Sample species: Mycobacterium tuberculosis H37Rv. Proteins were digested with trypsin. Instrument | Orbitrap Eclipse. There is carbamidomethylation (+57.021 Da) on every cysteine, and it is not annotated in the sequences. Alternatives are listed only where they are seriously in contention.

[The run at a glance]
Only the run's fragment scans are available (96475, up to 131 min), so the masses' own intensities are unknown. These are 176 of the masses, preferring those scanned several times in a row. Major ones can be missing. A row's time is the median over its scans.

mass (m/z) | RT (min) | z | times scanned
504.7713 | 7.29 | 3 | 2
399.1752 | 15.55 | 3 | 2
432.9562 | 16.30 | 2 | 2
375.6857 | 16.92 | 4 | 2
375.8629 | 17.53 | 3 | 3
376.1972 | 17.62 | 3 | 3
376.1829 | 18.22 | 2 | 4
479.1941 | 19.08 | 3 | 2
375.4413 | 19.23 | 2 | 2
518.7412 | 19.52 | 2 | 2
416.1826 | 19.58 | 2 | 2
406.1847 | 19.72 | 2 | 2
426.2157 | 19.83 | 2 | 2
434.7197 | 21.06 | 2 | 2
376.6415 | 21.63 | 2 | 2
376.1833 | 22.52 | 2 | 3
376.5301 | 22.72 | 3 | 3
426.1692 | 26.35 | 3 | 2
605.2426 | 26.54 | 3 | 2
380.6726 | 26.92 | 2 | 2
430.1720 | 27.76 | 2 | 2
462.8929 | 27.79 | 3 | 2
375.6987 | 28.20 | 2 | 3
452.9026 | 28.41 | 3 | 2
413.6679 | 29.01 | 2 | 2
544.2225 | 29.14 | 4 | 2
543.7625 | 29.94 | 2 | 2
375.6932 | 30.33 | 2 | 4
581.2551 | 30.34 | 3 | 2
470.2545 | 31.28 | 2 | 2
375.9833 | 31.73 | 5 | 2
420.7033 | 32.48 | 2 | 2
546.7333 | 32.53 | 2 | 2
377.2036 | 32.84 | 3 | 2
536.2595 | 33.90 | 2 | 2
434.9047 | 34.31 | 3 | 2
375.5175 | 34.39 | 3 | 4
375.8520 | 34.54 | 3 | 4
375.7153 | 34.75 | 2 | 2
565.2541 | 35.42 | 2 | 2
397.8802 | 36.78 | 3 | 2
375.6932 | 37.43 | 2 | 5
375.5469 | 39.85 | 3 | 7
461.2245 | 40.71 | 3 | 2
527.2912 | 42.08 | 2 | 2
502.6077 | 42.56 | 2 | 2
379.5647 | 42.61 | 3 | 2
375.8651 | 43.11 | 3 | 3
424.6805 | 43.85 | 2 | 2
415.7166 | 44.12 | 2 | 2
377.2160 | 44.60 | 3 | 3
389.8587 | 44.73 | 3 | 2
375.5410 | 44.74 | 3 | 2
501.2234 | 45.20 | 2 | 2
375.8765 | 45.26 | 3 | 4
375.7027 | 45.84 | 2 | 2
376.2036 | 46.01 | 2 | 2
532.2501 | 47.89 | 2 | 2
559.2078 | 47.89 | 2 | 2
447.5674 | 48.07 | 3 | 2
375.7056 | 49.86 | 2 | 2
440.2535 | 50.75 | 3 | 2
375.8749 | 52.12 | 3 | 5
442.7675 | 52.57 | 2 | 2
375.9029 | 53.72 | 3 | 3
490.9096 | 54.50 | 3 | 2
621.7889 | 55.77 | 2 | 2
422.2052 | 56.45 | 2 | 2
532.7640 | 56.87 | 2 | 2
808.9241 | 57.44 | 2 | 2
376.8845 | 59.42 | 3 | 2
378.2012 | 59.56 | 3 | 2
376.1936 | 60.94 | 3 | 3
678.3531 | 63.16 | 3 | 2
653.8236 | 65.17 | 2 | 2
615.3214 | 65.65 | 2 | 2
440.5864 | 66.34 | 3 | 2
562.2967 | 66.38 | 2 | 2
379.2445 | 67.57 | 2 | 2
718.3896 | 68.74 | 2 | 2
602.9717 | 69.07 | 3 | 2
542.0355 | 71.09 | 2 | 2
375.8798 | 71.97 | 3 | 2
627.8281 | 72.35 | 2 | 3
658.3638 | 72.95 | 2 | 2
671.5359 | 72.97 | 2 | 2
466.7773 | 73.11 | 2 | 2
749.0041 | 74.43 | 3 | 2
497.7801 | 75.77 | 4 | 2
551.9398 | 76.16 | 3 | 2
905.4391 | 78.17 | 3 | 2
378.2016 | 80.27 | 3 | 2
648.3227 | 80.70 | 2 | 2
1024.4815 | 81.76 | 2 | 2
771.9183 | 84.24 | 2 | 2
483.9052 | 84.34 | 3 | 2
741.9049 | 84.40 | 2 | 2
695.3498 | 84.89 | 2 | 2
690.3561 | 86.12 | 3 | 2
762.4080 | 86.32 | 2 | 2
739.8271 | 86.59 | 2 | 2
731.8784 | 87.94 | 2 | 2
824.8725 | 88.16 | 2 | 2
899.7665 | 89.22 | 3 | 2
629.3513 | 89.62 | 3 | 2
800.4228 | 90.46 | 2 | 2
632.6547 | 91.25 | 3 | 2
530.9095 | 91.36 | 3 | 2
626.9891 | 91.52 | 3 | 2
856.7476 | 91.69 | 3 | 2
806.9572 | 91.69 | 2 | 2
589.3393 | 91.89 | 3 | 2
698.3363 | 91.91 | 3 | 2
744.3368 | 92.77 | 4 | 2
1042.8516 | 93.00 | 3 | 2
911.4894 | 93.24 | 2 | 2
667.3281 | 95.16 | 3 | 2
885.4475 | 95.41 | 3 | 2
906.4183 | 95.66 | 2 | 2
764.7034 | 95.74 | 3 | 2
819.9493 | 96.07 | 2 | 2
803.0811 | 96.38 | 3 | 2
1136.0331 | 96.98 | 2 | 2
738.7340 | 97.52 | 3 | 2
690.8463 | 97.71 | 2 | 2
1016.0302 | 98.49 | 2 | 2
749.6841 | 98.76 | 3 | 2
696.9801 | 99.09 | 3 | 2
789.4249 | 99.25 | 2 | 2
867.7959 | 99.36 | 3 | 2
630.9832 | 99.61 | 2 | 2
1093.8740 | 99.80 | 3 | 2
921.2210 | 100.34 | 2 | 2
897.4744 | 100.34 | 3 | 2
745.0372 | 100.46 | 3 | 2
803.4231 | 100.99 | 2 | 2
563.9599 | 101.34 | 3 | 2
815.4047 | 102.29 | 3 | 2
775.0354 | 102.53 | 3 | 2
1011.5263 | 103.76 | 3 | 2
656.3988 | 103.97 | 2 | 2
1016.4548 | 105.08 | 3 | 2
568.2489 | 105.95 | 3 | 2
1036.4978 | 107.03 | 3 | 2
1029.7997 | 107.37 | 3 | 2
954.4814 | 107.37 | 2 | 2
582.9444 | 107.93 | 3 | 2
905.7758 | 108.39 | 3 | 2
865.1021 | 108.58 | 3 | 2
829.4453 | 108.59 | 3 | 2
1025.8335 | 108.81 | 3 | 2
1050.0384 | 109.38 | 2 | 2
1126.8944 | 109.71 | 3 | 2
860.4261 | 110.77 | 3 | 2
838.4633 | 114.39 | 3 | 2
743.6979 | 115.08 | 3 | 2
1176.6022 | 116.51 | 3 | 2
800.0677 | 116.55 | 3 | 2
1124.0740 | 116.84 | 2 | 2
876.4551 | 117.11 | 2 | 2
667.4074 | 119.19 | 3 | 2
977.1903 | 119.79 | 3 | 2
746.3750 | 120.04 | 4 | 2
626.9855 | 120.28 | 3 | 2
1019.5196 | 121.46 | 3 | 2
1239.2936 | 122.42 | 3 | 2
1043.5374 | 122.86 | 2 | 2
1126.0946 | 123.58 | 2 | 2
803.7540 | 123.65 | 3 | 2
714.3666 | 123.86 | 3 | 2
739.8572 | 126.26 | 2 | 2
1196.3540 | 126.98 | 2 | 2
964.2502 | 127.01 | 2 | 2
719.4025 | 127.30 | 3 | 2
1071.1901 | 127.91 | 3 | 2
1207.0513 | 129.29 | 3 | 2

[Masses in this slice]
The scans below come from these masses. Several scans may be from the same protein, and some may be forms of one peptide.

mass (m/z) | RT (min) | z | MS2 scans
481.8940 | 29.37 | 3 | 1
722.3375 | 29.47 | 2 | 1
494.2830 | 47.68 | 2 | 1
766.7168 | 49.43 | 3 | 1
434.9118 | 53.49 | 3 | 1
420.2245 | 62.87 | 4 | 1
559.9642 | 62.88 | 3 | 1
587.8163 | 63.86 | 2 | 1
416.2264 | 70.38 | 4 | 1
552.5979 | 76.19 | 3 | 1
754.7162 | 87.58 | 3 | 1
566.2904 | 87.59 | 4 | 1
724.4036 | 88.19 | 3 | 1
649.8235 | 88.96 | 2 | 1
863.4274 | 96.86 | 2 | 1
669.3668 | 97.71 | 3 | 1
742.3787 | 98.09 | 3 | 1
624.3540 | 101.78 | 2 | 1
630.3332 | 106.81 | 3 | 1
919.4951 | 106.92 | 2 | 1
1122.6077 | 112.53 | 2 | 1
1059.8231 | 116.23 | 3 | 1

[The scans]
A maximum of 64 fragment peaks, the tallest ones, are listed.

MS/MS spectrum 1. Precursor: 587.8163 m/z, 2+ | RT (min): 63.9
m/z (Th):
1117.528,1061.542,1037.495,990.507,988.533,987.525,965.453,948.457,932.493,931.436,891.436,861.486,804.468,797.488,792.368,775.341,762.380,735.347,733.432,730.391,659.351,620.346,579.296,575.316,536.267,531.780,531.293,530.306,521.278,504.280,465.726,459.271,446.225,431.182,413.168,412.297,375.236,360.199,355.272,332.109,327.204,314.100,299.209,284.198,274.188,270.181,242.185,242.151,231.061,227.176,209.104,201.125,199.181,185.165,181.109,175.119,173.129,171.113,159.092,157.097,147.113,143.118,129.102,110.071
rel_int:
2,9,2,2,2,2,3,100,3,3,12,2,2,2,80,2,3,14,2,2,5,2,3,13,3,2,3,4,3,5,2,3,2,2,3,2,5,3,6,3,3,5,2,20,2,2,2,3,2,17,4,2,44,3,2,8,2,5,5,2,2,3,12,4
Top candidate: LLGVGCAETVR
Confidence: 0.99
Other candidates: n/a
Source protein: Insertion element IS6110 uncharacterized 12.0 kDa protein (Rv0795, P9WKH5)
Fragment assignments:
ion	m/z
y1	175.119
y2	274.188
y3	375.236
y4	504.280
y5	575.316
y6	735.347
y7	792.368
y8	891.436
y8++	446.225
y9	948.457
y10	1061.542
b2	227.176
b3	284.198
y7-NH3	775.341
y9-NH3	931.436
y9-H2O++	465.726
a2	199.181
GV-CO internal	129.102
LG-CO internal	143.118
GV internal	157.097
LG internal	171.113
TV-CO internal	173.129
TV internal	201.125
LGV internal	270.181
LGVG internal	327.204
Probably co-isolated: DDTVIVDGGGTAEAVANR, charge 3, m/z 587.29; its peaks: b2 231.061, b3 332.109, y3 360.199, y4 459.271, y5 530.306, y6 659.351, y7 730.391, y12 1117.528

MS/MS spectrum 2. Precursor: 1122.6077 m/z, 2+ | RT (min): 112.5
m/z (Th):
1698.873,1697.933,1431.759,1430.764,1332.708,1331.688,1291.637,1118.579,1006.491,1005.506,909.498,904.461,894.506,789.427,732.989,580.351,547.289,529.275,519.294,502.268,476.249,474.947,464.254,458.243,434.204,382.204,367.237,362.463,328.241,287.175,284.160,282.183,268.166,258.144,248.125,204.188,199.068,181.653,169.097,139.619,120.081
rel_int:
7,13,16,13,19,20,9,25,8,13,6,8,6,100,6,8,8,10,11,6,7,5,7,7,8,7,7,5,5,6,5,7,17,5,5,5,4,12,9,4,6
Top candidate: AFASGLPAVVNVLTDPSVAYPR
Confidence: 0.90
Other candidates: n/a
Source protein: Acetolactate synthase large subunit IlvG (ilvG, P9WG39)
Fragment assignments:
ion	m/z
y7	789.427
y8	904.461
y9	1005.506
y10	1118.579
y12	1331.688
y13	1430.764
y16	1697.933
b5	434.204
b6	547.289
b6-H2O	529.275
a6	519.294
PA internal	169.097
SGL internal	258.144
GLP internal	268.166
LPA internal	282.183
PSV internal	284.160
PAVV internal	367.237
PAVVNV internal	580.351
immonium F	120.081
y13 isotope	1431.759

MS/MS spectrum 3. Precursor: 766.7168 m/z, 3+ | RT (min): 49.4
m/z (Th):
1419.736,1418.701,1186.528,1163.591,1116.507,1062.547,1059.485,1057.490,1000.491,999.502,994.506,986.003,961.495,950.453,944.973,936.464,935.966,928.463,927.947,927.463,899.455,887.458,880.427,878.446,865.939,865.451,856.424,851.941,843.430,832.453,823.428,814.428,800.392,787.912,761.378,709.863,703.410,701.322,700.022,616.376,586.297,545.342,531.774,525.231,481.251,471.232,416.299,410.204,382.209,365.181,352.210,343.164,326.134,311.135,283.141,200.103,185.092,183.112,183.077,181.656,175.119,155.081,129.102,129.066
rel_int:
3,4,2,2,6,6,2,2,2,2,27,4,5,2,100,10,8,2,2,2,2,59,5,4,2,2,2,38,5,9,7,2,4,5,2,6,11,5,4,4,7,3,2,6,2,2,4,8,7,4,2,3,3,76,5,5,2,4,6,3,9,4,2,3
Top candidate: [Gln->pyro-Glu]-QAQVDAGARPGTTTEESAELKR
Confidence: 0.65
Other candidates: [Gln->pyro-Glu]-QAQVDAGARPGTTTEESAEIKR (0.35)
Mass alone cannot separate the I and L versions.
Source protein: Insertion element IS6110 uncharacterized 12.0 kDa protein (Rv0795, P9WKH5) (or a close relative)
Fragment assignments (best match):
ion	m/z
y1	175.119
y3	416.299
y4	545.342
y5	616.376
y6	703.410
y6++	352.210
y7	832.453
y8	961.495
y8++	481.251
y9	1062.547
y9++	531.774
y10	1163.591
y13	1418.701
y13++	709.863
y14++	787.912
y15++	823.428
y16++	851.941
y17++	887.458
y18++	944.973
y19++	994.506
b2	183.077
b3	311.135
b4	410.204
b5	525.231
b9	880.427
y16-NH3++	843.430
y17-H2O++	878.446
y18-H2O++	935.966
y18-NH3++	936.464
a2	155.081
a3	283.141
a4	382.209
AG internal	129.066
AQ internal	200.103
QVD internal	343.164

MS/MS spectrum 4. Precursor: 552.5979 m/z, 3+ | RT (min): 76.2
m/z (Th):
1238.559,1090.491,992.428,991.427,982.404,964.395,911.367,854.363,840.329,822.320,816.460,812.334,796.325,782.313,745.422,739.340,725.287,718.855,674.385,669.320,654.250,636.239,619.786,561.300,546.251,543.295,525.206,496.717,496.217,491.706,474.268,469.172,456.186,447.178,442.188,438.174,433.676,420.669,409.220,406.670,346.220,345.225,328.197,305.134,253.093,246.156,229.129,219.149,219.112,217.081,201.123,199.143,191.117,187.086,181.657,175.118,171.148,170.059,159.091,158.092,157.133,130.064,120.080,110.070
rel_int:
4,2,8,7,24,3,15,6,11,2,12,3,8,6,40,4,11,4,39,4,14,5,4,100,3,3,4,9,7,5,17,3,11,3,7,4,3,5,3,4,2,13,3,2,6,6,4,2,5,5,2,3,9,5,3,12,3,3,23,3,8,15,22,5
Top candidate: GQHDSEWAAISEVAR
Confidence: 0.99
Other candidates: n/a
Source protein: Insertion element IS6110 uncharacterized 12.0 kDa protein (Rv0795, P9WKH5)
Fragment assignments:
ion	m/z
y1	175.118
y2	246.156
y3	345.225
y4	474.268
y5	561.300
y6	674.385
y7	745.422
y8	816.460
b4	438.174
b5	525.206
b6	654.250
b7	840.329
b7++	420.669
b8	911.367
b8++	456.186
b9	982.404
b9++	491.706
y2-NH3	229.129
y3-NH3	328.197
y5-H2O	543.295
b3-H2O	305.134
b6-H2O	636.239
b7-H2O	822.320
b8-H2O++	447.178
b9-H2O	964.395
a2	158.092
a7	812.334
IS internal	201.123
SE internal	217.081
HD internal	253.093
HDSE internal	469.172
immonium H	110.070
immonium W	159.091
Probably co-isolated: FAVVFVHDQSDYAR, charge 3, m/z 551.94; its peaks: b2 219.112, y3 409.220, y6 739.340, y7 854.363, y8 991.427, y9 1090.491

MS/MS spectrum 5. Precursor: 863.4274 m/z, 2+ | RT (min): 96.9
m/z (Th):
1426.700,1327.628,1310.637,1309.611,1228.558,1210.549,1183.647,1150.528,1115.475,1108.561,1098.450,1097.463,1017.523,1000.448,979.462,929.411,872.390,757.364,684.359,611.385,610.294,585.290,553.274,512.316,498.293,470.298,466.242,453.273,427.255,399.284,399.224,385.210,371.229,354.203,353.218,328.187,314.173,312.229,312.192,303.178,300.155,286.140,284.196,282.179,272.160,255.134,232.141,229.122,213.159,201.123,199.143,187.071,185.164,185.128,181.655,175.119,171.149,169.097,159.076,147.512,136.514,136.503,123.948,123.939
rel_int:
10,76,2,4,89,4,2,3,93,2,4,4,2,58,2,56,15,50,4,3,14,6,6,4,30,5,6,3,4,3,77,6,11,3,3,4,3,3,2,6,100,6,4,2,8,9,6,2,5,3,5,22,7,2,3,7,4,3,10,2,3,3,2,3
Top candidate: DALVVIDAGDFGSYAGR
Confidence: 0.99
Other candidates: n/a
Source protein: Acetolactate synthase large subunit IlvG (ilvG, P9WG39)
Fragment assignments:
ion	m/z
y1	175.119
y2	232.141
y3	303.178
y4	466.242
y5	553.274
y6	610.294
y7	757.364
y8	872.390
y9	929.411
y10	1000.448
y11	1115.475
y12	1228.558
y13	1327.628
y14	1426.700
b2	187.071
b3	300.155
b4	399.224
b5	498.293
y11-H2O	1097.463
y11-NH3	1098.450
y12-H2O	1210.549
y13-H2O	1309.611
a2	159.076
a3	272.160
a4	371.229
a5	470.298
VV-CO internal	171.149
AL internal	185.128
LV-CO internal	185.164
VV internal	199.143
LV internal	213.159
ALV internal	284.196
LVV internal	312.229
VID internal	328.187
VVID internal	427.255

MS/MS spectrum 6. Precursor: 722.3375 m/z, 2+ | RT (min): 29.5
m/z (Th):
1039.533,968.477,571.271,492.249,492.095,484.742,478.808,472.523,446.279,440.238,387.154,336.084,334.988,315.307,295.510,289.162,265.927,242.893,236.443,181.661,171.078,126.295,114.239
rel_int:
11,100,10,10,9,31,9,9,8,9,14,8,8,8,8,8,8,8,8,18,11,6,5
Top candidate: STDTAPAQTMHAGR
Confidence: 0.60
Other candidates: n/a
Source protein: Acetolactate synthase large subunit IlvG (ilvG, P9WG39), if the peptide is right
Fragment assignments:
ion	m/z
y4	440.238
y5	571.271
y9	968.477
y9++	484.742
b2-H2O	171.078
b4-H2O	387.154

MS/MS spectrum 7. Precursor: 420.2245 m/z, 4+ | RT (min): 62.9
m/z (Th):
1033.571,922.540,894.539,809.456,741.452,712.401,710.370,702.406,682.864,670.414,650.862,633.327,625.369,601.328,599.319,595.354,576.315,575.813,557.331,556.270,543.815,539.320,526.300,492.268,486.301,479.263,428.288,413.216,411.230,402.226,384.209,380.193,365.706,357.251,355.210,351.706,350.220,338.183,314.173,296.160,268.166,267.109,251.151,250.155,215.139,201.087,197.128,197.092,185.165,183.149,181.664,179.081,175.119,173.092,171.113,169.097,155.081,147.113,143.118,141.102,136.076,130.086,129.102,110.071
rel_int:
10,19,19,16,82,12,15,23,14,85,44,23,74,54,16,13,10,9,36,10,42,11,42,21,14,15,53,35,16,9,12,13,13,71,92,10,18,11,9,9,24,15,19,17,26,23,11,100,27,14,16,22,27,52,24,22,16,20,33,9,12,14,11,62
Top candidate: AELVDDRIPLHPM[Oxidation]R
Confidence: 0.90
Other candidates: n/a
Source protein: Acetolactate synthase large subunit IlvG (ilvG, P9WG39)
Fragment assignments:
ion	m/z
y1	175.119
y4	556.270
y9++	575.813
y9+++	384.209
y10++	633.327
y11++	682.864
b2	201.087
b3	314.173
y3-CH4SO	355.210
y4-CH4SO	492.268
y6-CH4SO	702.406
y9-CH4SO++	543.815
y10-CH4SO++	601.328
y11-CH4SO++	650.862
b3-H2O	296.160
a2	173.092
immonium H	110.071
y9++ isotope	576.315
Probably co-isolated: VALEAPLK, charge 2, m/z 420.76; its peaks: y1 147.113, b2 171.113, y3 357.251, y4 428.288, y5 557.331, y6 670.414, y7 741.452

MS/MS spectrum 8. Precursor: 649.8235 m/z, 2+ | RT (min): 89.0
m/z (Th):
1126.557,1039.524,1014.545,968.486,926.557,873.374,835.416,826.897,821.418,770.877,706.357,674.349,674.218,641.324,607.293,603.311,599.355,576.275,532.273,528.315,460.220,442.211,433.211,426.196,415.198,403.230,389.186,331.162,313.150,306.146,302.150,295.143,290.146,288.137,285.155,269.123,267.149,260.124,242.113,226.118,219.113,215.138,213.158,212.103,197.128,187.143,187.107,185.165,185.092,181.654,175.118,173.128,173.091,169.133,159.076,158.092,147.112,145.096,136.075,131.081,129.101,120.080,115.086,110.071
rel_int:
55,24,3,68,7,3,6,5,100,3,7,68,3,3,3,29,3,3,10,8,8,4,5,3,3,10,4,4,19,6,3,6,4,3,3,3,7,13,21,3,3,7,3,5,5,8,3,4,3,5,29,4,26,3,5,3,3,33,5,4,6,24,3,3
Top candidate: TASAFFAAELDR
Confidence: 0.99
Other candidates: n/a
Source protein: Insertion element IS6110 uncharacterized 12.0 kDa protein (Rv0795, P9WKH5) (or a close relative)
Fragment assignments:
ion	m/z
y1	175.118
y2	290.146
y3	403.230
y4	532.273
y5	603.311
y6	674.349
y7	821.418
y8	968.486
y9	1039.524
y10	1126.557
b2	173.091
b3	260.124
b4	331.162
y1-NH3	158.092
b3-H2O	242.113
b4-H2O	313.150
b5-H2O	460.220
b6-H2O	607.293
a2	145.096
AS-CO internal	131.081
AS internal	159.076
AF internal	219.113
FF-CO internal	267.149
SAF-H2O internal	288.137
FF internal	295.143
SAF internal	306.146
immonium F	120.080

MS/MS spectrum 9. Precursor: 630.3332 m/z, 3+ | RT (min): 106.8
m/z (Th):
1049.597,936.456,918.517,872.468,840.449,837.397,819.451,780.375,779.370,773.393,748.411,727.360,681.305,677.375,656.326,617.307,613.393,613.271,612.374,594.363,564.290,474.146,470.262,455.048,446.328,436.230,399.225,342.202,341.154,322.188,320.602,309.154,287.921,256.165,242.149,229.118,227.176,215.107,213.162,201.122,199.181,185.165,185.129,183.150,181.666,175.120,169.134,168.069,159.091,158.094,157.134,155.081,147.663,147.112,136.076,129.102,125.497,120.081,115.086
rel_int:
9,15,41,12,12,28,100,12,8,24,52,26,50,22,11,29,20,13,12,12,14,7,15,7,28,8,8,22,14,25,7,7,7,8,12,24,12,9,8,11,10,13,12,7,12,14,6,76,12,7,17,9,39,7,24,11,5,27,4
Top candidate: ALGEADVALIVGVPM[Oxidation]DFR
Confidence: 0.99
Other candidates: n/a
Source protein: Acetolactate synthase large subunit IlvG (ilvG, P9WG39)
Fragment assignments:
ion	m/z
y1	175.120
y2	322.188
y5	681.305
y5++	341.154
y6	780.375
y7	837.397
y8	936.456
b2	185.129
b3	242.149
b7	656.326
b8	727.360
b9	840.449
y1-NH3	158.094
y5-CH4SO	617.307
y5-CH4SO++	309.154
y7-CH4SO	773.393
y8-CH4SO	872.468
a2	157.134
VGV internal	256.165
DVAL internal	399.225
immonium F	120.081

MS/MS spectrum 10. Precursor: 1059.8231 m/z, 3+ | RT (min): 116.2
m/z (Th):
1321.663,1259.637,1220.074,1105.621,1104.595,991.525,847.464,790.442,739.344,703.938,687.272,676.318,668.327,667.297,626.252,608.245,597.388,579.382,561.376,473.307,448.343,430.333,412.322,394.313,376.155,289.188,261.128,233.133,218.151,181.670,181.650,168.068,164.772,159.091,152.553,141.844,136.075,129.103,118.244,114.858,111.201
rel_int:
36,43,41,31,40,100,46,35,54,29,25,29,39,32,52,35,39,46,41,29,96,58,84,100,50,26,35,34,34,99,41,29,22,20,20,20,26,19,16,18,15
Top candidate: M[Oxidation]IDSYLPGCWLDSGPFGCLGSGPGYALAAK with an M+1 precursor
Confidence: 0.90
Other candidates: n/a
Source protein: Acetolactate synthase large subunit IlvG (ilvG, P9WG39)
Fragment assignments:
ion	m/z
y2	218.151
y3	289.188
y5	473.307
y8	790.442
y9	847.464
y11	991.525
y12	1104.595
y14	1321.663
b2	261.128
b3	376.155
b5	626.252
b6	739.344
y1-H2O	129.103
b5-H2O	608.245
a2	233.133
immonium Y	136.075
immonium W	159.091

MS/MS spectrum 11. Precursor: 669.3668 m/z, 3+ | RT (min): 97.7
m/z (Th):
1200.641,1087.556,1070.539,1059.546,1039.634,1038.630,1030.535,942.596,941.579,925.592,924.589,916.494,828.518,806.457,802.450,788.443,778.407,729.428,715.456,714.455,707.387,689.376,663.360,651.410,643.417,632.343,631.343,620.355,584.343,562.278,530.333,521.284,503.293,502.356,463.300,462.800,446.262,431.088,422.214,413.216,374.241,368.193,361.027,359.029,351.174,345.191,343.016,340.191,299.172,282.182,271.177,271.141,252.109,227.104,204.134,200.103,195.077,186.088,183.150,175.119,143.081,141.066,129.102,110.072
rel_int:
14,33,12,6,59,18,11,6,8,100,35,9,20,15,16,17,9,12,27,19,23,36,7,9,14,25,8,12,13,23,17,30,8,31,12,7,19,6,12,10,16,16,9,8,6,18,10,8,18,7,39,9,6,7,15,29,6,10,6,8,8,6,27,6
Top candidate: HNVAVVSVIGNNGIWGLEK
Confidence: 0.99
Other candidates: n/a
Source protein: Acetolactate synthase large subunit IlvG (ilvG, P9WG39)
Fragment assignments:
ion	m/z
y4	446.262
y5	632.343
y7	802.450
y8	916.494
y9	1030.535
y10	1087.556
y11	1200.641
b2	252.109
b3	351.174
b4	422.214
b5	521.284
b6	620.355
b7	707.387
b8	806.457
b13++	631.343
y1-H2O	129.102
y10-NH3	1070.539
b7-H2O	689.376
b7-H2O++	345.191
b8-H2O	788.443
precursor-H2O+++	663.360
immonium H	110.072

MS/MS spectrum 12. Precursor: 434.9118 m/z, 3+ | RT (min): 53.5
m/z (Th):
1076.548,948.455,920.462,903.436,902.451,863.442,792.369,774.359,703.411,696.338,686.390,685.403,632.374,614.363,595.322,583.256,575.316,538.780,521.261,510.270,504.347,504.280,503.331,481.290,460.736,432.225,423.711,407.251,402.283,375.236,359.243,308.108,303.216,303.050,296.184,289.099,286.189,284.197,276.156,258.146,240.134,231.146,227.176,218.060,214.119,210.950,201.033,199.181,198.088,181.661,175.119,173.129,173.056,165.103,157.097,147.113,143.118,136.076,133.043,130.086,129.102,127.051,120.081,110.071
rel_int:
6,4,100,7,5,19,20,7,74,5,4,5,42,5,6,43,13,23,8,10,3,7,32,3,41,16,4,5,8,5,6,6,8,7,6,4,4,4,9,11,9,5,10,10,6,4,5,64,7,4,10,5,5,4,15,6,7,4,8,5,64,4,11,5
Relative to scan 1, this peptide measures about 128.10 Da heavier. Shared peaks include scan 1's b2 and b3. Moved by the same mass: that scan's y1 to 303.216 (y2 here), y2 to 402.283 (y3 here), y3 to 503.331 (y4 here), y4 to 632.374 (y5 here), y5 to 703.411 (y6 here).
Top candidate: LLGVGCAETVRK
Confidence: 0.99
Other candidates: n/a
Source protein: Insertion element IS6110 uncharacterized 12.0 kDa protein (Rv0795, P9WKH5)
Fragment assignments:
ion	m/z
y1	147.113
y2	303.216
y3	402.283
y4	503.331
y5	632.374
y6	703.411
y7	863.442
y7++	432.225
y8	920.462
y8++	460.736
y9++	510.270
y10	1076.548
y10++	538.780
y11++	595.322
b2	227.176
b3	284.197
y1-H2O	129.102
y1-NH3	130.086
y2-NH3	286.189
y5-H2O	614.363
y6-H2O	685.403
y6-NH3	686.390
y7-NH3++	423.711
y8-H2O	902.451
y8-NH3	903.436
a2	199.181
GV internal	157.097
GVG internal	214.119
GC internal	218.060
GCA internal	289.099
immonium C(cam)	133.043

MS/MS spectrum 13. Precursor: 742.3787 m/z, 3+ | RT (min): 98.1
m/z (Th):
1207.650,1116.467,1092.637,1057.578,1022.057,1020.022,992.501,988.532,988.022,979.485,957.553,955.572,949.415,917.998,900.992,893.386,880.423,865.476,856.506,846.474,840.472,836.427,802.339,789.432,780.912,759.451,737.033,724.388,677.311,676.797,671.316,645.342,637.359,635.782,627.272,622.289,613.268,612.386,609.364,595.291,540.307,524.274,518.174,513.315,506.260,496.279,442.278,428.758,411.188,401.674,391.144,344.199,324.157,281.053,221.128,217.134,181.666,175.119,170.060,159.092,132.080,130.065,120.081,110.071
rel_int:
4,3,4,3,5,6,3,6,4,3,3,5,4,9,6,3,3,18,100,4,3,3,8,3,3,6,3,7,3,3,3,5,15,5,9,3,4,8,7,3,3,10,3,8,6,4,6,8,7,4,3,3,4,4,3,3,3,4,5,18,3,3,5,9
Top candidate: WGM[Oxidation]GSLQEIDHVPFVAPVAR
Confidence: 0.99
Other candidates: n/a
Source protein: Acetolactate synthase large subunit IlvG (ilvG, P9WG39)
Fragment assignments:
ion	m/z
y1	175.119
y4	442.278
y5	513.315
y6	612.386
y7	759.451
y8	856.506
y8++	428.758
y9	955.572
y10	1092.637
y11	1207.650
y14++	789.432
y17++	917.998
y19++	1020.022
b3	391.144
b11++	635.782
y14-NH3++	780.912
y19-CH4SO++	988.022
b10-NH3	1116.467
b11-NH3++	627.272
b12-NH3++	676.797
VPF internal	344.199
immonium H	110.071
immonium F	120.081
immonium W	159.092
y19-CH4SO++ isotope	988.532

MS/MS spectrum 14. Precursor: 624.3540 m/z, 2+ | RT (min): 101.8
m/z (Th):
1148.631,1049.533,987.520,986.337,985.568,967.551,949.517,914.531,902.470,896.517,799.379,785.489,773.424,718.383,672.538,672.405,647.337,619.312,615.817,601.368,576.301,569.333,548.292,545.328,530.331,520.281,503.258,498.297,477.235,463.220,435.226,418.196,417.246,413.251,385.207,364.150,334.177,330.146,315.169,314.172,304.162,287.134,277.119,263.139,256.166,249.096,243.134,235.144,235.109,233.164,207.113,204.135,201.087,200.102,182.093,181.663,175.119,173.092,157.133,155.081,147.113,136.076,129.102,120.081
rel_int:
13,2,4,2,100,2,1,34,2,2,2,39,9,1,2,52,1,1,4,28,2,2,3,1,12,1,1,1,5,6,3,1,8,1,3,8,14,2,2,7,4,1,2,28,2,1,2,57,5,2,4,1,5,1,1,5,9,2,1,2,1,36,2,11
Top candidate: VYAELAALLER
Confidence: 0.99
Other candidates: n/a
Source protein: Acetolactate synthase large subunit IlvG (ilvG, P9WG39)
Fragment assignments:
ion	m/z
y1	175.119
y2	304.162
y3	417.246
y4	530.331
y5	601.368
y6	672.405
y7	785.489
y8	914.531
y9	985.568
y10	1148.631
b2	263.139
b3	334.177
b4	463.220
b5	576.301
b6	647.337
b7	718.383
y2-NH3	287.134
y8-H2O	896.517
y9-H2O	967.551
a2	235.144
a4	435.226
AE-CO internal	173.092
AE internal	201.087
YA-CO internal	207.113
YA internal	235.109
EL internal	243.134
LAA internal	256.166
AEL internal	314.172
YAE internal	364.150
AELA internal	385.207
YAEL internal	477.235
immonium Y	136.076

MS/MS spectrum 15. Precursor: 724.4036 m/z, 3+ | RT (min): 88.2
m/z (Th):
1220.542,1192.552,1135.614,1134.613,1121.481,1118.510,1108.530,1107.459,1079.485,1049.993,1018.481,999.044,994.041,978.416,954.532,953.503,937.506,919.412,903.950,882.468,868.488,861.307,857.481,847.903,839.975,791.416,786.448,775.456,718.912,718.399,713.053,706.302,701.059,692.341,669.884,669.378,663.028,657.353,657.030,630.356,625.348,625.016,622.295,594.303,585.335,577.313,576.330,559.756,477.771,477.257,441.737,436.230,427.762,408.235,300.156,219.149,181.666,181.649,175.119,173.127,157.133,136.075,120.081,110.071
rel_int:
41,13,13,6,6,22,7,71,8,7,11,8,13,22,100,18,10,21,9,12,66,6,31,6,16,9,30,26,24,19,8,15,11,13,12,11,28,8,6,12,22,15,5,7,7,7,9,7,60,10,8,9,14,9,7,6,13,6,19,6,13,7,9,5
Top candidate: ALGGHGELVSVPAELRPALER
Confidence: 0.99
Other candidates: n/a
Source protein: Acetolactate synthase large subunit IlvG (ilvG, P9WG39)
Fragment assignments:
ion	m/z
y1	175.119
y5	585.335
y7++	427.762
y10++	576.330
y12++	669.378
y13++	718.912
y14++	775.456
y15++	839.975
y16++	868.488
y19++	994.041
y19+++	663.028
b5	436.230
b7	622.295
b20++	999.044
a2	157.133
a5	408.235
a7	594.303
precursor-H2O+++	718.399
GEL internal	300.156
immonium H	110.071
y12++ isotope	669.884
Probably co-isolated: VFSREDEDELPAGVNELVR, charge 3, m/z 725.36; its peaks: y5 630.356, y7 786.448, y8 857.481, y9 954.532, b8 978.416, b9 1107.459, b10 1220.542

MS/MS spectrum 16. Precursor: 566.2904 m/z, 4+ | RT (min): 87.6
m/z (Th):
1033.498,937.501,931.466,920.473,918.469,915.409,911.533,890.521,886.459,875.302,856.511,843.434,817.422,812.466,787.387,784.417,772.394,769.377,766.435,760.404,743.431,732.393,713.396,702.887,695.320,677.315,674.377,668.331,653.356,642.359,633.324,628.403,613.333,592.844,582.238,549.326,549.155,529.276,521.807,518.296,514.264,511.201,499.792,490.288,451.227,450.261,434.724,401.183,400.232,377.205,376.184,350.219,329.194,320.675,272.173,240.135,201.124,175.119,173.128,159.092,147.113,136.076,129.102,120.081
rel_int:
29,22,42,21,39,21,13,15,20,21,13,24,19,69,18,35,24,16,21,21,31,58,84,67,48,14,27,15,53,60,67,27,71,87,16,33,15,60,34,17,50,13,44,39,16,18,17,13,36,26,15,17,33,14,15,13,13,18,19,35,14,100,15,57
Top candidate: HPM[Oxidation]EALYGYSVVAELRPGTR
Confidence: 0.99
Other candidates: n/a
Source protein: Acetolactate synthase large subunit IlvG (ilvG, P9WG39)
Fragment assignments:
ion	m/z
y1	175.119
y6++	350.219
y8++	450.261
y9++	499.792
y10++	549.326
y11++	592.844
y12++	674.377
y13++	702.887
y14++	784.417
b4	511.201
b5	582.238
b6	695.320
b8	915.409
b6-H2O	677.315
immonium Y	136.076
Probably co-isolated: IRDEVFGNLYLTEK, charge 3, m/z 566.30; its peaks: y1 147.113, y3 377.205, y4 490.288, b4 514.264, b5 613.333, y5 653.356, b6 760.404, y6 766.435, b7 817.422, b8 931.466, y8 937.501

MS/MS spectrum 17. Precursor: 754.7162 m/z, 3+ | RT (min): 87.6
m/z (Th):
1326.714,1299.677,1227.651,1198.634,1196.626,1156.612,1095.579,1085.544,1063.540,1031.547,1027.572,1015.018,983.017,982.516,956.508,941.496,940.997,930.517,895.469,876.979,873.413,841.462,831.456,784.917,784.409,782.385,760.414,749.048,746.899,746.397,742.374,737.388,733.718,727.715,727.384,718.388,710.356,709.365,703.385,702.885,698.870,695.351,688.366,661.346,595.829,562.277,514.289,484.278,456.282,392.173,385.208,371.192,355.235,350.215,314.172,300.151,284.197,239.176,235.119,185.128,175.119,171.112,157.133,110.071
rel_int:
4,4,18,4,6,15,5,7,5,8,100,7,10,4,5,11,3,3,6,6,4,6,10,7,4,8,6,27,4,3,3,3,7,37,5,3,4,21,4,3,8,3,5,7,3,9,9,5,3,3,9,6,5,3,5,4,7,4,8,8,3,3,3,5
The same neutral mass as scan 16, at another charge and at about the same time. Shared peaks include that scan's y1, y6++, y13++ and y14++.
Top candidate: HPM[Oxidation]EALYGYSVVAELRPGTR
Confidence: 0.90
Other candidates: n/a
Source protein: Acetolactate synthase large subunit IlvG (ilvG, P9WG39)
Fragment assignments:
ion	m/z
y1	175.119
y6++	350.215
y13++	702.885
y14++	784.409
y17++	940.997
b2	235.119
precursor-NH3+++	749.048
immonium H	110.071
y13++ isotope	703.385

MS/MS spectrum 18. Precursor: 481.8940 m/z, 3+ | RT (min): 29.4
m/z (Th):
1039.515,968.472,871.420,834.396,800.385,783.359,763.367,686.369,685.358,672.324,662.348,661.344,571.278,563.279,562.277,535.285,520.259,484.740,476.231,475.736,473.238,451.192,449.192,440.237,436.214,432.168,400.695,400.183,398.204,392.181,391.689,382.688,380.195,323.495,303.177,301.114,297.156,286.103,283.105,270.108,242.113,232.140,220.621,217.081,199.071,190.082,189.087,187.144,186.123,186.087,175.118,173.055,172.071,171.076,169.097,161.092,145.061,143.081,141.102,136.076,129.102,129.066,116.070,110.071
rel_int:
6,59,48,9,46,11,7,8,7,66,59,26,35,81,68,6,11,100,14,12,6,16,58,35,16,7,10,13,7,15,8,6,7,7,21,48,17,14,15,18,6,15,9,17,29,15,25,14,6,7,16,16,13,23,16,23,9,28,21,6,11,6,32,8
Top candidate: STDTAPAQTMHAGR
Confidence: 0.99
Other candidates: n/a
Source protein: Acetolactate synthase large subunit IlvG (ilvG, P9WG39)
Fragment assignments:
ion	m/z
y1	175.118
y2	232.140
y3	303.177
y4	440.237
y4++	220.621
y5	571.278
y6	672.324
y7	800.385
y7++	400.695
y8	871.420
y8++	436.214
y9	968.472
y9++	484.740
y10	1039.515
y10++	520.259
b2	189.087
y7-NH3	783.359
y7-H2O++	391.689
y7-NH3++	392.181
y9-H2O++	475.736
y9-NH3++	476.231
b2-H2O	171.076
b3-H2O	286.103
a2	161.092
AG internal	129.066
AP-CO internal	141.102
AP internal	169.097
TD-H2O internal	199.071
TD internal	217.081
PAQ internal	297.156
PAQT internal	398.204
immonium H	110.071
Probably co-isolated: DGQVIGCGR, charge 2, m/z 481.23; its peaks: b2 173.055, b3 301.114, b4 400.183, y4 449.192, y5 562.277, y6 661.344

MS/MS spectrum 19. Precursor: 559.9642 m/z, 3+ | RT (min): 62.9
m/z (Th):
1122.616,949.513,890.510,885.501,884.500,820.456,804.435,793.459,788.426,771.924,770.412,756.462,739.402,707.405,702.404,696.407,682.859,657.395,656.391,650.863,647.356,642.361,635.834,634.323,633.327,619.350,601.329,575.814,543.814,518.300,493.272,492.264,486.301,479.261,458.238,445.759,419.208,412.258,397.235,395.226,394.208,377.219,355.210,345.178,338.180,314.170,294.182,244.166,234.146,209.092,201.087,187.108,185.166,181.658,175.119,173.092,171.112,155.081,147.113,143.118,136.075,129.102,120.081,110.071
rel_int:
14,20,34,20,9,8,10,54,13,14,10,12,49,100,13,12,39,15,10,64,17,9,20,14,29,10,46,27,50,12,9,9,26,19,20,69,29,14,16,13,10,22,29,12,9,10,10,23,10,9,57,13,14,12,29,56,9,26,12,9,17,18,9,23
Same neutral mass as scan 7, at another charge and at about the same time. Recurring here: that scan's b2, b3, y1, y9++, y10++ and y11++.
Top candidate: AELVDDRIPLHPM[Oxidation]R
Confidence: 0.99
Other candidates: n/a
Source protein: Acetolactate synthase large subunit IlvG (ilvG, P9WG39)
Fragment assignments:
ion	m/z
y1	175.119
y3	419.208
y8++	518.300
y9++	575.814
y10++	633.327
y11++	682.859
y12++	739.402
y12+++	493.272
b2	201.087
b3	314.170
b10	1122.616
y3-CH4SO	355.210
y6-CH4SO	702.404
y8-CH4SO++	486.301
y9-CH4SO++	543.814
y10-CH4SO++	601.329
y11-CH4SO++	650.863
y12-CH4SO++	707.405
b4-H2O	395.226
a2	173.092
immonium H	110.071

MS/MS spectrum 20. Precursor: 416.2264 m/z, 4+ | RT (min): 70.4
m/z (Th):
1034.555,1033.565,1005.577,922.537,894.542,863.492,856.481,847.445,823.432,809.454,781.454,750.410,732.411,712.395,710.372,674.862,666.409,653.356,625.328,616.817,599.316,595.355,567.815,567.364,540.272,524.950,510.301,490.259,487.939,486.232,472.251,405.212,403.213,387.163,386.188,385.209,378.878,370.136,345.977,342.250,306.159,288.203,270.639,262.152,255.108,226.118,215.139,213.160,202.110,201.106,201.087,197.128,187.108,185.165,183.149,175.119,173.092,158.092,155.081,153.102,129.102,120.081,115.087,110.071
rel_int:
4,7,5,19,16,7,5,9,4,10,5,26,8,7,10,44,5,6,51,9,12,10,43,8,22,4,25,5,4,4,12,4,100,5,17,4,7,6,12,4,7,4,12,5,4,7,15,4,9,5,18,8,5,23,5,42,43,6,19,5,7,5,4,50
Compared with scan 7, this peptide measures about 15.99 Da lighter. Shared peaks include that scan's b2 and y1. Moved by the same mass, divided by the ion's charge: that scan's y4 to 540.272, y9++ to 567.815, y9+++ to 378.878, y10++ to 625.328, y11++ to 674.862.
Top candidate: AELVDDRIPLHPMR
Confidence: 0.99
Other candidates: n/a
Source protein: Acetolactate synthase large subunit IlvG (ilvG, P9WG39)
Fragment assignments:
ion	m/z
y1	175.119
y2	306.159
y3	403.213
y3++	202.110
y4	540.272
y4++	270.639
y5	653.356
y6	750.410
y7	863.492
y8++	510.301
y9++	567.815
y9+++	378.878
y10++	625.328
y11++	674.862
y12+++	487.939
b2	201.087
y1-NH3	158.092
y3-NH3	386.188
y10-NH3++	616.817
a2	173.092
LV-CO internal	185.165
LV internal	213.160
DDR internal	387.163
VDDR internal	486.232
immonium H	110.071

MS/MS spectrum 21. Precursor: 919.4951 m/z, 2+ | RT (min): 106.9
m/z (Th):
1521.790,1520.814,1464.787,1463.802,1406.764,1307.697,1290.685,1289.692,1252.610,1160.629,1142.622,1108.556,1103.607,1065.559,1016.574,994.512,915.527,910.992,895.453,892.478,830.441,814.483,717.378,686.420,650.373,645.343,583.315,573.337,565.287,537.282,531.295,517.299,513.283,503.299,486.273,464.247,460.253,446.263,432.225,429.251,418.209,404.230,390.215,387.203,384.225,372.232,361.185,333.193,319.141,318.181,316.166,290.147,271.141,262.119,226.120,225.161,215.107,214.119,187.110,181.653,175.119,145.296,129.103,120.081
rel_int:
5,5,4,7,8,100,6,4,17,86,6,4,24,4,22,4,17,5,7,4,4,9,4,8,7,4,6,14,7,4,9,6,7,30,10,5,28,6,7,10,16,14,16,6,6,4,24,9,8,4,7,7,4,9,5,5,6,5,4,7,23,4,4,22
Top candidate: LGFGGVFGSTTQLIVADR
Confidence: 0.99
Other candidates: n/a
Source protein: Acetolactate synthase large subunit IlvG (ilvG, P9WG39)
Fragment assignments:
ion	m/z
y1	175.119
y2	290.147
y3	361.185
y4	460.253
y5	573.337
y6	686.420
y7	814.483
y8	915.527
y9	1016.574
y10	1103.607
y11	1160.629
y12	1307.697
y13	1406.764
y15	1520.814
b3	318.181
b5	432.225
b6	531.295
y11-H2O	1142.622
y12-H2O	1289.692
y12-H2O++	645.343
b6-H2O	513.283
b8-H2O	717.378
a5	404.230
a6	503.299
GGV internal	214.119
GFG internal	262.119
GFGG internal	319.141
immonium F	120.081
y12-H2O isotope	1290.685

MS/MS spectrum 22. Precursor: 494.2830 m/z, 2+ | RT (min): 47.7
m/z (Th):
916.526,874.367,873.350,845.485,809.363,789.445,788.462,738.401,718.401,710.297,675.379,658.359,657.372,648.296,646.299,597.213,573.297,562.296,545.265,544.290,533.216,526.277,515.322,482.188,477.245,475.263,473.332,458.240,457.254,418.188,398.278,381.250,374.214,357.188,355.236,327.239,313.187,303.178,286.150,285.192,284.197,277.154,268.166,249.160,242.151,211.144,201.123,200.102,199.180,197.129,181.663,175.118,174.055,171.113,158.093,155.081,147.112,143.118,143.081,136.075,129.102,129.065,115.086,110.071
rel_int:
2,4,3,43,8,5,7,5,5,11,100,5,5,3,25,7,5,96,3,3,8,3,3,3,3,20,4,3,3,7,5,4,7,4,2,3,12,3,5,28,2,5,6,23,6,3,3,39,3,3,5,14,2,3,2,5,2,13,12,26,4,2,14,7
Top candidate: AAGLLSTAQR
Confidence: 0.99
Other candidates: n/a
Source protein: Acetolactate synthase large subunit IlvG (ilvG, P9WG39)
Fragment assignments:
ion	m/z
y1	175.118
y2	303.178
y3	374.214
y4	475.263
y5	562.296
y6	675.379
y7	788.462
y8	845.485
y9	916.526
b2	143.081
b3	200.102
b4	313.187
y1-NH3	158.093
y2-NH3	286.150
y3-NH3	357.188
y4-H2O	457.254
y4-NH3	458.240
y5-H2O	544.290
y5-NH3	545.265
y6-H2O	657.372
y6-NH3	658.359
a2	115.086
a4	285.192
AG internal	129.065
GL-CO internal	143.118
GL internal	171.113
LS internal	201.123
AGL internal	242.151
GLL internal	284.197
AGLL internal	355.236

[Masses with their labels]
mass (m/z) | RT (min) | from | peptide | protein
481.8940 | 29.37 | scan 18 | STDTAPAQTMHAGR | ilvG
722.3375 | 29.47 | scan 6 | STDTAPAQTMHAGR (uncertain) | ilvG, if the peptide is right
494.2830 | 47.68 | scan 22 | AAGLLSTAQR | ilvG
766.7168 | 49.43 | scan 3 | [Gln->pyro-Glu]-QAQVDAGARPGTTTEESAELKR (I or L uncertain) | Rv0795 (or a close relative)
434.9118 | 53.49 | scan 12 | LLGVGCAETVRK | Rv0795
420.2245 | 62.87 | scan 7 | AELVDDRIPLHPM[Oxidation]R | ilvG
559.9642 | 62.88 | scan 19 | AELVDDRIPLHPM[Oxidation]R | ilvG
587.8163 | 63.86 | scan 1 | LLGVGCAETVR | Rv0795
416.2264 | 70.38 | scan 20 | AELVDDRIPLHPMR | ilvG
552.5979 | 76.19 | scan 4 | GQHDSEWAAISEVAR | Rv0795
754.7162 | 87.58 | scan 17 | HPM[Oxidation]EALYGYSVVAELRPGTR | ilvG
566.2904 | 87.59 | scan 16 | HPM[Oxidation]EALYGYSVVAELRPGTR | ilvG
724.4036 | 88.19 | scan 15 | ALGGHGELVSVPAELRPALER | ilvG
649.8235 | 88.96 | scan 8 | TASAFFAAELDR | Rv0795 (or a close relative)
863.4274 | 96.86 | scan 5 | DALVVIDAGDFGSYAGR | ilvG
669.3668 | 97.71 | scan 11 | HNVAVVSVIGNNGIWGLEK | ilvG
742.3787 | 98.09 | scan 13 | WGM[Oxidation]GSLQEIDHVPFVAPVAR | ilvG
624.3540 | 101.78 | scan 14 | VYAELAALLER | ilvG
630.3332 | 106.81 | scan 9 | ALGEADVALIVGVPM[Oxidation]DFR | ilvG
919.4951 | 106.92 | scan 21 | LGFGGVFGSTTQLIVADR | ilvG
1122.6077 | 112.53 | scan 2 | AFASGLPAVVNVLTDPSVAYPR | ilvG
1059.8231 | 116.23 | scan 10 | M[Oxidation]IDSYLPGCWLDSGPFGCLGSGPGYALAAK with an M+1 precursor | ilvG

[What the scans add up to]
- Scans 1, 3, 4, 8 and 12: 5 peptides of Insertion element IS6110 uncharacterized 12.0 kDa protein (Rv0795, P9WKH5). These scans cover residues 26-52, 56-77 and 94-105 of its 108 residues. 2 of the peptides could also come from a close relative.
- Scans 2, 5, 7, 9, 10, 11, 13, 14, 15, 16, 17, 18, 19, 20, 21 and 22: 13 peptides of Acetolactate synthase large subunit IlvG (ilvG, P9WG39). These scans cover residues 2-15, 114-133, 202-211, 265-300, 354-425, 455-493 and 500-542 of its 547 residues. Scan 6 may belong here too.